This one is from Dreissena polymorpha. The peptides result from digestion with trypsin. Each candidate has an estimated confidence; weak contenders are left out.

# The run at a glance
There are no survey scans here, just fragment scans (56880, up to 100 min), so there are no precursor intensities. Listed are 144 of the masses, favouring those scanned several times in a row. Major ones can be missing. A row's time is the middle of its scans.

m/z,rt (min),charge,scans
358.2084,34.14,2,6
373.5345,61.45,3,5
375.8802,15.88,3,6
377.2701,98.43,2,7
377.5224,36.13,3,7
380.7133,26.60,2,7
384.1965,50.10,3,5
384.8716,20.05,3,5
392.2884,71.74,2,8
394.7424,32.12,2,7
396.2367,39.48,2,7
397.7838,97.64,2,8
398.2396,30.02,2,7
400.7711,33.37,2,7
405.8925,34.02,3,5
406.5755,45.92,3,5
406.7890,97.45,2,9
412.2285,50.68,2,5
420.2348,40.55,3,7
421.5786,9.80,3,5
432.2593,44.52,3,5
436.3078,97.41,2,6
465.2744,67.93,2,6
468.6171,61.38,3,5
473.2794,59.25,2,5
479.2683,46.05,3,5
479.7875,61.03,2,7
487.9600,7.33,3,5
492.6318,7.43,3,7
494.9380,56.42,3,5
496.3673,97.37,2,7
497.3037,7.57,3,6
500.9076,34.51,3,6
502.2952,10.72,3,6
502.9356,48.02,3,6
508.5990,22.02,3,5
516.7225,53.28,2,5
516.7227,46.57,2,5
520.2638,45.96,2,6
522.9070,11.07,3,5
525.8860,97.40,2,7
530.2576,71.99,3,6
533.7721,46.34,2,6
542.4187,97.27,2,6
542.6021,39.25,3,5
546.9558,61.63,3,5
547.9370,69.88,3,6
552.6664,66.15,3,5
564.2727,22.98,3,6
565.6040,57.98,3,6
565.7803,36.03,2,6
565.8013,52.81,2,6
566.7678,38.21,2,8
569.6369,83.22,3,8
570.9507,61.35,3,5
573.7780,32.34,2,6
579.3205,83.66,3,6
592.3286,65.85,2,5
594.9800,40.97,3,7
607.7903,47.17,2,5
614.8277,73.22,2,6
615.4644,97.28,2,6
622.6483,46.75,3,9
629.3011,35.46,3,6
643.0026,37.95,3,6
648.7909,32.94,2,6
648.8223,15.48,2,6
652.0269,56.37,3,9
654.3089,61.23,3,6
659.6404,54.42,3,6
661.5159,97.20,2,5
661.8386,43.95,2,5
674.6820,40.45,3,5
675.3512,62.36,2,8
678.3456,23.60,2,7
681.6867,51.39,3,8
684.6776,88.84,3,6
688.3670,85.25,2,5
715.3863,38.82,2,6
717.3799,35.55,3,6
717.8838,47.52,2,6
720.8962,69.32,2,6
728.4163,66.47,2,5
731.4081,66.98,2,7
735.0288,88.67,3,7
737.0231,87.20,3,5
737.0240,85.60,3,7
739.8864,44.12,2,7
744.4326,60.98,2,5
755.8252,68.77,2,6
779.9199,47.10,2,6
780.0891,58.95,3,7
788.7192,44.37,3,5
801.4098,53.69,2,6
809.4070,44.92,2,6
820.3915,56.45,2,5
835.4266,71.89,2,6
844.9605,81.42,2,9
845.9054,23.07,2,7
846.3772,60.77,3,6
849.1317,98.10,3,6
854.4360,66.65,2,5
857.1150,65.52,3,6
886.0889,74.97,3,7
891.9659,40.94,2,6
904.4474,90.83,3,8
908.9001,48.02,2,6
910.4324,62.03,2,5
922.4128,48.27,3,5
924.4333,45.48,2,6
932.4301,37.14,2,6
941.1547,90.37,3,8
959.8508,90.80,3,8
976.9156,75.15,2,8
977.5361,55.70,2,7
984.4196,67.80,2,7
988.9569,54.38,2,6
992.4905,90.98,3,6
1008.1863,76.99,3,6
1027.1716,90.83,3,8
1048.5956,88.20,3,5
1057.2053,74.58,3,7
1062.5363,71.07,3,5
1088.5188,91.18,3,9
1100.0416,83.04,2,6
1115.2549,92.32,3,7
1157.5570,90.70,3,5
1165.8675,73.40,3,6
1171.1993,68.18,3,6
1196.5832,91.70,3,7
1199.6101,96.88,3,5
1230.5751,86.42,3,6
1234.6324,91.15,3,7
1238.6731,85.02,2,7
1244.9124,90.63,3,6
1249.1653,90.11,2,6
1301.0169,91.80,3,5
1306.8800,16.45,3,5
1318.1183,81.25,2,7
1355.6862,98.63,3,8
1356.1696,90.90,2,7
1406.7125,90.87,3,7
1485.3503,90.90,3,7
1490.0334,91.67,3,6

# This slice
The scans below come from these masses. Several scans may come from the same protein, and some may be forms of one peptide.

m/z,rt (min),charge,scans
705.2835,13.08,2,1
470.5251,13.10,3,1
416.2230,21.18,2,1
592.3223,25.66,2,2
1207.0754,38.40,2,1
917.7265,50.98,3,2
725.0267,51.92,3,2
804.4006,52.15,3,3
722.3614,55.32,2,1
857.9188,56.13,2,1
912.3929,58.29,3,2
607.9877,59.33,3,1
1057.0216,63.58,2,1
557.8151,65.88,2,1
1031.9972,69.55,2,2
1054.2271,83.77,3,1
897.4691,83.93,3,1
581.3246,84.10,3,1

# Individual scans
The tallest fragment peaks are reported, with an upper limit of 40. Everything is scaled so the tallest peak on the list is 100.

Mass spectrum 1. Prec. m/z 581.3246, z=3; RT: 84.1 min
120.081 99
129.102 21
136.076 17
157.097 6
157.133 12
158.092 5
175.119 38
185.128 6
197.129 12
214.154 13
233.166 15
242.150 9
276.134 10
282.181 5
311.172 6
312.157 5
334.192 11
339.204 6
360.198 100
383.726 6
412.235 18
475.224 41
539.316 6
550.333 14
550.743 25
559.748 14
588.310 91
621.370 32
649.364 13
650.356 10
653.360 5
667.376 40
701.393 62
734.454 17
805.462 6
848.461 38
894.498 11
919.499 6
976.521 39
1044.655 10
What each peak is:
mz,ion
175.119,y1
360.198,y3
475.224,y4
588.310,y5
701.393,y6
848.461,y7
919.499,y8
976.521,y9
242.150,b2
539.316,b5
667.376,b7
894.498,b10
158.092,y1-NH3
311.172,b3-H2O
312.157,b3-NH3
649.364,b7-H2O
650.356,b7-NH3
805.462,b9-H2O
214.154,a2
129.102,GV-CO internal
157.097,GV internal
157.133,LA-CO internal
185.128,LA internal
276.134,GAF internal
282.181,PLA internal
339.204,PLAG internal
120.081,imm F
Likeliest peptide: QISPLAGVGAFLLDGQR
Est. probability: 0.99
From: Serine/threonine-protein kinase 11-interacting protein (DPMN_056836, A0A9D4CV64)

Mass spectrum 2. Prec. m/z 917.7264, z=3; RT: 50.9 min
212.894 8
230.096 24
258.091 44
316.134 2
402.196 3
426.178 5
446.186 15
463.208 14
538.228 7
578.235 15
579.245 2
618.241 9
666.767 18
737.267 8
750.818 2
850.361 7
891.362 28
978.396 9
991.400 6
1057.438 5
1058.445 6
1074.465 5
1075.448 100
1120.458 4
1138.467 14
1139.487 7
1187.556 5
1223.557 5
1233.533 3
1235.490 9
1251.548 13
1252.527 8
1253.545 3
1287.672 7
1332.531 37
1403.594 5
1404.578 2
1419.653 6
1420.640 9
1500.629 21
What each peak is:
mz,ion
463.208,y3
578.235,y4
891.362,y7
446.186,y7²⁺
978.396,y8
1075.448,y9
538.228,y9²⁺
1235.490,y10
618.241,y10²⁺
1332.531,y11
666.767,y11²⁺
1500.629,y13
750.818,y13²⁺
402.196,b4
991.400,b10
1138.467,b11
1251.548,b12
1419.653,b14
1057.438,y9-H2O
1074.465,b11-CH4SO
1120.458,b11-H2O
1187.556,b12-CH4SO
1233.533,b12-H2O
1223.557,a12
230.096,PC(+57.02)-CO internal
258.091,PC(+57.02) internal
316.134,PAM(+15.99) internal
426.178,PAPC(+57.02) internal
1058.445,y9-H2O isotope
Likeliest peptide: DGKTPAM(+15.99)C(+57.02)GGFIPAPC(+57.02)PSPTDDC(+57.02)QR
Est. probability: 0.99
From: Uncharacterized protein (DPMN_108061, A0A9D4K816)

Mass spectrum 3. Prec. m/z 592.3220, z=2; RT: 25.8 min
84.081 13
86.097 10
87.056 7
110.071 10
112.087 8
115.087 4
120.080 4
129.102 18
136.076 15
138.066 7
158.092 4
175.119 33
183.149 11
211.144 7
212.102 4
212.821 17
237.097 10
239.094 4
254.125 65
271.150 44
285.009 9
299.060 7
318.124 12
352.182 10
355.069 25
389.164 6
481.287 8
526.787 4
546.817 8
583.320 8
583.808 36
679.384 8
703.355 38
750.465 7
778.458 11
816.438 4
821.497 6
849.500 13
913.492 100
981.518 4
What each peak is:
mz,ion
175.119,y1
703.355,y6
352.182,y6²⁺
816.438,y7
913.492,y8
271.150,b2
481.287,b4
679.384,b6
778.458,b7
849.500,b8
158.092,y1-NH3
318.124,y2-NH3
389.164,y3-NH3
526.787,y9-NH3²⁺
254.125,b2-NH3
87.056,a1
750.465,a7
821.497,a8
583.320,prec-H2O²⁺
583.808,prec-NH3²⁺
183.149,PL-CO internal
211.144,PL internal
86.097,imm L/I
112.087,imm R-NH3
Likeliest peptide: NRPLPTVAC(+57.02)R
Est. probability: 0.99
From: Uncharacterized protein (DPMN_108061, A0A9D4K816)

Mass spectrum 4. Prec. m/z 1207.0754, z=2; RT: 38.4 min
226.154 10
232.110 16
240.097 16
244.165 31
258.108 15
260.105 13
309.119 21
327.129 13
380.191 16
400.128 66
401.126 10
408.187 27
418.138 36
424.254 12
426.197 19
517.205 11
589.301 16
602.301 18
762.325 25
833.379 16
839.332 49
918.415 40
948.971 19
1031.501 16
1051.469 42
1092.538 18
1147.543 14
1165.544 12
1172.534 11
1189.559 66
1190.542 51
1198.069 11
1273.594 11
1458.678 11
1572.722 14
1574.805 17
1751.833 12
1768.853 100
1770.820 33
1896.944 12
What each peak is:
mz,ion
244.165,y2
602.301,y5
762.325,y6
918.415,y8
1031.501,y9
1273.594,y11
1458.678,y13
1572.722,y14
1768.853,y16
1896.944,y17
948.971,y17²⁺
258.108,b2
418.138,b3
517.205,b4
226.154,y2-H2O
424.254,y4-H2O
240.097,b2-H2O
400.128,b3-H2O
1198.069,prec-H2O²⁺
232.110,C(+57.02)V-CO internal
260.105,C(+57.02)V internal
Likeliest peptide: EQC(+57.02)VKPVNNANQLGVC(+57.02)C(+57.02)PTPK
Est. probability: 0.99
From: Uncharacterized protein (DPMN_108061, A0A9D4K816)

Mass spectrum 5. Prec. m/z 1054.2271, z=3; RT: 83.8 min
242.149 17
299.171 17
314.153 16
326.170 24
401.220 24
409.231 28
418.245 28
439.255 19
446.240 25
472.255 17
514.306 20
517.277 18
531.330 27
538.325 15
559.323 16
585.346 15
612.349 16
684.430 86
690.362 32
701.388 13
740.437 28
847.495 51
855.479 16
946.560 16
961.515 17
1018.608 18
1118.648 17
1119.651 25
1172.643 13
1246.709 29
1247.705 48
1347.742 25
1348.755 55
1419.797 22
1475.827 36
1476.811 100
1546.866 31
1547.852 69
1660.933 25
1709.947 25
What each peak is:
mz,ion
740.437,y7
1172.643,y21²⁺
314.153,b3-H2O
Likeliest peptide: LSMLEELDVADNLLIEHDKLQPIAGLNR picked at isotope +1
Est. probability: 0.55
From: Serine/threonine-protein kinase 11-interacting protein (DPMN_056836, A0A9D4CV64), if the peptide is right

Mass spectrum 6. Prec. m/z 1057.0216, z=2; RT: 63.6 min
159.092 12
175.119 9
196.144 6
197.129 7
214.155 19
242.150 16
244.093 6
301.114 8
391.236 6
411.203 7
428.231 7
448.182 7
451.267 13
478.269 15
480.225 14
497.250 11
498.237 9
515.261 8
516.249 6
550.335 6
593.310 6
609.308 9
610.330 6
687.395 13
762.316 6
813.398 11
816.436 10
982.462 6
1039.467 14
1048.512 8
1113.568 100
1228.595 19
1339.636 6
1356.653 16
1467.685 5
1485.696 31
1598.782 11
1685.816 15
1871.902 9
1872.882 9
What each peak is:
mz,ion
175.119,y1
451.267,y3
550.335,y4
687.395,y5
816.436,y6
1113.568,y9
1228.595,y10
1356.653,y11
1485.696,y12
1598.782,y13
1685.816,y14
1871.902,y15
242.150,b2
428.231,b3
515.261,b4
1339.636,y11-NH3
1467.685,y12-H2O
411.203,b3-NH3
497.250,b4-H2O
498.237,b4-NH3
610.330,b5-H2O
982.462,b8-H2O
214.155,a2
1048.512,prec-NH3²⁺
244.093,QD internal
516.249,WSIE internal
159.092,imm W
Likeliest peptide: QIWSIEQDPAEEHVYIR
Est. probability: 0.75

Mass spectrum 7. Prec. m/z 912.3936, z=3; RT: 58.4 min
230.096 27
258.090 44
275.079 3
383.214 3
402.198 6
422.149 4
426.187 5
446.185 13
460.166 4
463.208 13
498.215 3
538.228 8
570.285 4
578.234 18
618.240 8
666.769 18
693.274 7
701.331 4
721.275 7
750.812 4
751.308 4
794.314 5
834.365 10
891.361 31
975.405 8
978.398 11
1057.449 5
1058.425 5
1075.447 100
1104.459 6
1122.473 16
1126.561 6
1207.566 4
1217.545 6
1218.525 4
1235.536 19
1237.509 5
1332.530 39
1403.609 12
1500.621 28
Relative to scan 2, this peptide measures about 16.00 Da lighter. The peaks in common include scan 2's y8, y9, y9²⁺, y10²⁺, y11, y11²⁺, y13 and y13²⁺. Shifted by that mass: scan 2's b10 to 975.405, b11 to 1122.473.
What each peak is:
mz,ion
463.208,y3
578.234,y4
794.314,y6
891.361,y7
446.185,y7²⁺
978.398,y8
1075.447,y9
538.228,y9²⁺
618.240,y10²⁺
1332.530,y11
666.769,y11²⁺
1500.621,y13
750.812,y13²⁺
402.198,b4
570.285,b6
701.331,b7
975.405,b10
1122.473,b11
1057.449,y9-H2O
1058.425,y9-NH3
1104.459,b11-H2O
1217.545,b12-H2O
1218.525,b12-NH3
230.096,PC(+57.02)-CO internal
258.090,PC(+57.02) internal
275.079,C(+57.02)GG internal
422.149,C(+57.02)GGF internal
460.166,PAMC(+57.02) internal
498.215,PSPTD internal
751.308,y13²⁺ isotope
Likeliest peptide: DGKTPAMC(+57.02)GGFIPAPC(+57.02)PSPTDDC(+57.02)QR
Est. probability: 0.99
From: Uncharacterized protein (DPMN_108061, A0A9D4K816)

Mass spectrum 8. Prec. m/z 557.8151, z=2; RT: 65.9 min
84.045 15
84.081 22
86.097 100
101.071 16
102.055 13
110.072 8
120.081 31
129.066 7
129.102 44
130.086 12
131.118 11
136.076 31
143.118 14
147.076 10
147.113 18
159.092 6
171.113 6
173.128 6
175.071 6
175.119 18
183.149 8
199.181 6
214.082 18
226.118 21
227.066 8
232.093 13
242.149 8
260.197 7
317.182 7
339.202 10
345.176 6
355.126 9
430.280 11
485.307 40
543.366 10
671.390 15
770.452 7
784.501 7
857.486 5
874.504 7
What each peak is:
mz,ion
147.113,y1
260.197,y2
485.307,y4
671.390,y5
770.452,y6
175.071,b2
232.093,b3
345.176,b4
129.102,y1-H2O
130.086,y1-NH3
214.082,b3-H2O
147.076,a2
317.182,a4
143.118,GL-CO internal
171.113,GL internal
226.118,PQ internal
242.149,QL internal
339.202,PQL internal
84.045,imm Q-NH3
84.081,imm K-NH3
86.097,imm L/I
101.071,imm Q
159.092,imm W
Likeliest peptide: SSGLVWPQLK
Est. probability: 0.99
From: Serine/threonine-protein kinase 11-interacting protein (DPMN_056836, A0A9D4CV64)

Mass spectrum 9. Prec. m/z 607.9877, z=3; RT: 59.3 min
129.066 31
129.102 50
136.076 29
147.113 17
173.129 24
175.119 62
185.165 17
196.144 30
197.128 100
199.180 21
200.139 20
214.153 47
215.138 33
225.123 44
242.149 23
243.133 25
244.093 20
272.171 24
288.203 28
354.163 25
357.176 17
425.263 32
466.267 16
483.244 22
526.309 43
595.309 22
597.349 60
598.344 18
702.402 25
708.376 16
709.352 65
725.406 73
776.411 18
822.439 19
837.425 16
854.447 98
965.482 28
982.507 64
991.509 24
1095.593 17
What each peak is:
mz,ion
175.119,y1
288.203,y2
425.263,y3
526.309,y4
597.349,y5
725.406,y6
854.447,y7
982.507,y8
1095.593,y9
242.149,b2
708.376,y6-NH3
837.425,y7-NH3
965.482,y8-NH3
483.244,y8-NH3²⁺
225.123,b2-NH3
354.163,b3-NH3
466.267,b4-H2O
595.309,b5-H2O
709.352,b6-H2O
822.439,b7-H2O
214.153,a2
215.138,IE-CO internal
243.133,IE internal
244.093,EN internal
357.176,LEN internal
Likeliest peptide: QIELENLQEQATHLR
Est. probability: 0.99
From: Uncharacterized protein (DPMN_167854, A0A9D4F0Z7)

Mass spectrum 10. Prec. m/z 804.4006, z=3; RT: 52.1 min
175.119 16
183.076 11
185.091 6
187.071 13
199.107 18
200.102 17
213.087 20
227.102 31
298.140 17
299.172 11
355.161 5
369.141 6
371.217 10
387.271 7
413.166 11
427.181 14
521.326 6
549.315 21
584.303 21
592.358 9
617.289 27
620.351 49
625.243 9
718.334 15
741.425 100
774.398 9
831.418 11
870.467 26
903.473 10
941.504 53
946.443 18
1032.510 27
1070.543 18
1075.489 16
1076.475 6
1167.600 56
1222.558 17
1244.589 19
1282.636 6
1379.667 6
What each peak is:
mz,ion
175.119,y1
387.271,y3
741.425,y6
371.217,y6²⁺
870.467,y7
941.504,y8
1070.543,y9
1167.600,y10
584.303,y10²⁺
1282.636,y11
1379.667,y12
200.102,b2
299.172,b3
549.315,b5
620.351,b6
903.473,b9
1032.510,b10
1244.589,b12
183.076,b2-NH3
592.358,a6
185.091,PD-CO internal
187.071,GE internal
199.107,EP-CO internal
213.087,PD internal
227.102,EP internal
298.140,PEA internal
355.161,EPQ internal
413.166,PGEE internal
427.181,PEAE internal
625.243,PGEEPD internal
Likeliest peptide: AQVIHAPGEEPDPEAEPQELVR
Est. probability: 0.99
From: Serine/threonine-protein kinase 11-interacting protein (DPMN_056836, A0A9D4CV64)
Further peaks fit a co-eluting peptide: EAGEFEDLTPEESR (2+, m/z 804.85): y5 617.289, y6 718.334, y7 831.418, y8 946.443, y9 1075.489, y10 1222.558

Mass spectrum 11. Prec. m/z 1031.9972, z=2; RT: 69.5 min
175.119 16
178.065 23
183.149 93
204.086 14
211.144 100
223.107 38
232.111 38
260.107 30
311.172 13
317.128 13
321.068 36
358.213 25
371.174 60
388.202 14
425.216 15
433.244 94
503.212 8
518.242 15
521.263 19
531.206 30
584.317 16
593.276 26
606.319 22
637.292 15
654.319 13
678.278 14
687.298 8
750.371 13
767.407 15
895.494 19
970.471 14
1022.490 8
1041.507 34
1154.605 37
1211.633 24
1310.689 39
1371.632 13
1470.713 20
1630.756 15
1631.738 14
What each peak is:
mz,ion
223.107,y2
433.244,y4
593.276,y5
1022.490,y9
260.107,b2
388.202,b3
584.317,b5
970.471,b9
1041.507,b10
521.263,b10²⁺
1154.605,b11
1211.633,b12
606.319,b12²⁺
1310.689,b13
1470.713,b14
1630.756,b15
371.174,b3-NH3
232.111,a2
183.149,PL-CO internal
211.144,PL internal
311.172,PVN internal
317.128,GVC(+57.02) internal
321.068,C(+57.02)C(+57.02) internal
358.213,PLF internal
425.216,PVNN internal
518.242,C(+57.02)PLF internal
531.206,C(+57.02)C(+57.02)PL internal
Likeliest peptide: C(+57.02)VKPVNNSAALGVC(+57.02)C(+57.02)PLFG
Est. probability: 0.99
From: Uncharacterized protein (DPMN_108061, A0A9D4K816)

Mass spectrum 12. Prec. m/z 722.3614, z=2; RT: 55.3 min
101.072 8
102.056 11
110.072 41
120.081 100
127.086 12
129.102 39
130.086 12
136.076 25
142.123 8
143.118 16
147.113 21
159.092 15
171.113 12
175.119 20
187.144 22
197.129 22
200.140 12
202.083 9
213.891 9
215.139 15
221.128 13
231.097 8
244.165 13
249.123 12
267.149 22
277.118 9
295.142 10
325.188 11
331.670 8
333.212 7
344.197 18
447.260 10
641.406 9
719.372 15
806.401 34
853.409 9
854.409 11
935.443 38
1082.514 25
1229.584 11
What each peak is:
mz,ion
147.113,y1
333.212,y3
447.260,y4
719.372,y7
806.401,y8
935.443,y9
1082.514,y10
1229.584,y11
215.139,b2
129.102,y1-H2O
130.086,y1-NH3
197.129,b2-H2O
344.197,b3-H2O
187.144,a2
202.083,SN internal
221.128,TF-CO internal
249.123,TF internal
267.149,FF-CO internal
277.118,FE internal
295.142,FF internal
102.056,imm E
120.081,imm F
Likeliest peptide: LTFFESSNANSVK
Est. probability: 0.99
From: Serine/threonine-protein kinase 11-interacting protein (DPMN_056836, A0A9D4CV64)

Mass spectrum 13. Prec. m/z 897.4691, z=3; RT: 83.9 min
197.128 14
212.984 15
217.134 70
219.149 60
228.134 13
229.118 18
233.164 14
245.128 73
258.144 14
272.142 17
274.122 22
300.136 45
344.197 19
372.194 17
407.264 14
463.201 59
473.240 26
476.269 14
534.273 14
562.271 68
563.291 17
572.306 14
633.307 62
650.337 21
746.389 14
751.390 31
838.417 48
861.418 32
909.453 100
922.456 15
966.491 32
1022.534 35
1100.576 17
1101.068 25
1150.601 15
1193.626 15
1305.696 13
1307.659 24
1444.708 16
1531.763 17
What each peak is:
mz,ion
407.264,y3
751.390,y6
966.491,y8
1193.626,y10
1307.659,y11
1444.708,y12
1531.763,y13
1100.576,y19²⁺
344.197,b3
219.149,a2
473.240,PFVE internal
572.306,PFVEV internal
1101.068,y19²⁺ isotope
Likeliest peptide: FVPFVEVLDLSHNNLSQTQDFLK
Est. probability: 0.85
From: Serine/threonine-protein kinase 11-interacting protein (DPMN_056836, A0A9D4CV64)

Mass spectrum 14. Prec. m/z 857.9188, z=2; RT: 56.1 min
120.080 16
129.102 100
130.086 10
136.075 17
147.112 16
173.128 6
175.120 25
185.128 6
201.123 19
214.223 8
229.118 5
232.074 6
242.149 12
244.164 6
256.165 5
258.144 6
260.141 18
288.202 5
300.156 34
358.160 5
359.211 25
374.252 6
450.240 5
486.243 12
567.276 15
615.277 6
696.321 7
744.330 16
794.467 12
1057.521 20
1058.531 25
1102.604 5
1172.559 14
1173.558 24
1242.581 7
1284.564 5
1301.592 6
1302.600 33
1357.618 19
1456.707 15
What each peak is:
mz,ion
175.120,y1
486.243,y4
615.277,y5
1057.521,y9
1172.559,y10
1301.592,y11
185.128,b2
300.156,b3
744.330,b7
1284.564,y11-NH3
358.160,DIE internal
1058.531,y9 isotope
1173.558,y10 isotope
1302.600,y11 isotope
Likeliest peptide: IADIEDSLLEEHSSR picked at isotope +1
Est. probability: 0.99
From: Serine/threonine-protein kinase 11-interacting protein (DPMN_056836, A0A9D4CV64)

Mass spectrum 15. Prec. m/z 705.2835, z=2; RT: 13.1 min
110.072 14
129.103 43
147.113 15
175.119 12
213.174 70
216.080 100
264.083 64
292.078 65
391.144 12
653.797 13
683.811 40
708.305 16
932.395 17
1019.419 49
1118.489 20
What each peak is:
mz,ion
147.113,y1
708.305,y6
932.395,y8
1019.419,y9
1118.489,y10
292.078,b2
391.144,b3
129.103,y1-H2O
264.083,a2
110.072,imm H
Likeliest peptide: C(+57.02)MVSSHC(+57.02)GTNEK
Est. probability: 0.90
From: Uncharacterized protein (DPMN_108061, A0A9D4K816)

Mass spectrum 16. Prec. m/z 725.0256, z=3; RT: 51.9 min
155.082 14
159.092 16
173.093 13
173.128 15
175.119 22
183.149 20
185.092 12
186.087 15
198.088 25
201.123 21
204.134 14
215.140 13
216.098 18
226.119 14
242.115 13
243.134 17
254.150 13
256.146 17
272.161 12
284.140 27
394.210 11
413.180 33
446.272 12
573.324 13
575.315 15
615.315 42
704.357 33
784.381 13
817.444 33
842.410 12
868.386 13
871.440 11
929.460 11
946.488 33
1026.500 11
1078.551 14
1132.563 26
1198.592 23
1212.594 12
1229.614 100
What each peak is:
mz,ion
204.134,y2
446.272,y4
575.315,y5
704.357,y6
817.444,y7
946.488,y8
1132.563,y9
1229.614,y10
615.315,y10²⁺
871.440,y16²⁺
216.098,b3
929.460,y8-NH3
1212.594,y10-NH3
198.088,b3-H2O
413.180,b5-H2O
155.082,GP internal
186.087,AN internal
215.140,EI-CO internal
242.115,SGP internal
243.134,EI internal
256.146,PW-CO internal
284.140,PW internal
159.092,imm W
Likeliest peptide: GSANTTGSGPLPWEIEENKGK picked at isotope +1
Est. probability: 0.99
From: Serine/threonine-protein kinase 11-interacting protein (DPMN_056836, A0A9D4CV64)

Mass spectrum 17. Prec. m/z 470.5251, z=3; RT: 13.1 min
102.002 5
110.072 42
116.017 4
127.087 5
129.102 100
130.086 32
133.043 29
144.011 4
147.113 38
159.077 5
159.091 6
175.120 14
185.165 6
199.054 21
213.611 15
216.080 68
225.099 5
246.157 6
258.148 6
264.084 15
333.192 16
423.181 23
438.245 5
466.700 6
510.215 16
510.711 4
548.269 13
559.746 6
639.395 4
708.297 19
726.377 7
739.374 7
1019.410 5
The same neutral mass as scan 15, in a different charge state and at about the same time. Recurring here: scan 15's y1, y6 and y9.
What each peak is:
mz,ion
147.113,y1
548.269,y5
708.297,y6
423.181,y7²⁺
466.700,y8²⁺
1019.410,y9
510.215,y9²⁺
559.746,y10²⁺
129.102,y1-H2O
130.086,y1-NH3
258.148,y2-H2O
133.043,a1
264.084,a2
159.077,GT internal
225.099,SH internal
110.072,imm H
Likeliest peptide: C(+57.02)MVSSHC(+57.02)GTNEK
Est. probability: 0.99
From: Uncharacterized protein (DPMN_108061, A0A9D4K816)

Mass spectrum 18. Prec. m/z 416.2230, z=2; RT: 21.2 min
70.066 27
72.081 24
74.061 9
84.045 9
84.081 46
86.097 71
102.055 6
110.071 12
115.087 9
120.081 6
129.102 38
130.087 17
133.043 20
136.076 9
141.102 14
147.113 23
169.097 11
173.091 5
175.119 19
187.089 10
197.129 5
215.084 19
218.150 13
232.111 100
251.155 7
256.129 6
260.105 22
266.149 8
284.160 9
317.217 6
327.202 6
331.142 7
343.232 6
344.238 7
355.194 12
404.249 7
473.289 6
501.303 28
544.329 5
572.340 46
What each peak is:
mz,ion
147.113,y1
218.150,y2
317.217,y3
404.249,y4
501.303,y5
251.155,y5²⁺
572.340,y6
260.105,b2
331.142,b3
129.102,y1-H2O
130.087,y1-NH3
327.202,y7-H2O²⁺
133.043,a1
232.111,a2
141.102,AP-CO internal
169.097,AP internal
256.129,APS internal
266.149,PSV-H2O internal
284.160,PSV internal
355.194,VAPS internal
70.066,imm P
72.081,imm V
84.081,imm K-NH3
Likeliest peptide: C(+57.02)VAPSVAK
Est. probability: 0.99
From: Uncharacterized protein (DPMN_108061, A0A9D4K816)

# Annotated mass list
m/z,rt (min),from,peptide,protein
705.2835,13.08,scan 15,C(+57.02)MVSSHC(+57.02)GTNEK,Uncharacterized protein (A0A9D4K816)
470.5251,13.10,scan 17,C(+57.02)MVSSHC(+57.02)GTNEK,Uncharacterized protein (A0A9D4K816)
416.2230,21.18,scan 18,C(+57.02)VAPSVAK,Uncharacterized protein (A0A9D4K816)
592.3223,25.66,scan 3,NRPLPTVAC(+57.02)R,Uncharacterized protein (A0A9D4K816)
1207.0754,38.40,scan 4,EQC(+57.02)VKPVNNANQLGVC(+57.02)C(+57.02)PTPK,Uncharacterized protein (A0A9D4K816)
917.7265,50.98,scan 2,DGKTPAM(+15.99)C(+57.02)GGFIPAPC(+57.02)PSPTDDC(+57.02)QR,Uncharacterized protein (A0A9D4K816)
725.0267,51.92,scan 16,GSANTTGSGPLPWEIEENKGK picked at isotope +1,Serine/threonine-protein kinase 11-interacting protein (A0A9D4CV64)
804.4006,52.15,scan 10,AQVIHAPGEEPDPEAEPQELVR,Serine/threonine-protein kinase 11-interacting protein (A0A9D4CV64)
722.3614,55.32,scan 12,LTFFESSNANSVK,Serine/threonine-protein kinase 11-interacting protein (A0A9D4CV64)
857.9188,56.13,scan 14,IADIEDSLLEEHSSR picked at isotope +1,Serine/threonine-protein kinase 11-interacting protein (A0A9D4CV64)
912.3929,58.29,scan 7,DGKTPAMC(+57.02)GGFIPAPC(+57.02)PSPTDDC(+57.02)QR,Uncharacterized protein (A0A9D4K816)
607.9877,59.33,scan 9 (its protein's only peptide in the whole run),QIELENLQEQATHLR,Uncharacterized protein (A0A9D4F0Z7) (rests on one peptide)
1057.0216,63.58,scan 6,QIWSIEQDPAEEHVYIR (uncertain),-
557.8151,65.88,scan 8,SSGLVWPQLK,Serine/threonine-protein kinase 11-interacting protein (A0A9D4CV64)
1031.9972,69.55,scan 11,C(+57.02)VKPVNNSAALGVC(+57.02)C(+57.02)PLFG,Uncharacterized protein (A0A9D4K816)
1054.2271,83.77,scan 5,LSMLEELDVADNLLIEHDKLQPIAGLNR picked at isotope +1 (uncertain),"Serine/threonine-protein kinase 11-interacting protein (A0A9D4CV64), if the peptide is right"
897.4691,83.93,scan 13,FVPFVEVLDLSHNNLSQTQDFLK,Serine/threonine-protein kinase 11-interacting protein (A0A9D4CV64)
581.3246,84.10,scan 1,QISPLAGVGAFLLDGQR,Serine/threonine-protein kinase 11-interacting protein (A0A9D4CV64)

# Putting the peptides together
- Scans 1, 8, 10, 12, 13, 14 and 16: 7 peptides of Serine/threonine-protein kinase 11-interacting protein (DPMN_056836, A0A9D4CV64). These scans cover residues 157-166, 184-206, 303-319, 380-394, 1283-1303, 1464-1485 and 1563-1575 of its 1618 residues. Scan 5 may belong here too.
- Scans 2, 3, 4, 7, 11, 15, 17 and 18: 6 peptides of Uncharacterized protein (DPMN_108061, A0A9D4K816). These scans cover residues 34-45, 133-153, 247-279, 294-303 and 314-332 of its 334 residues.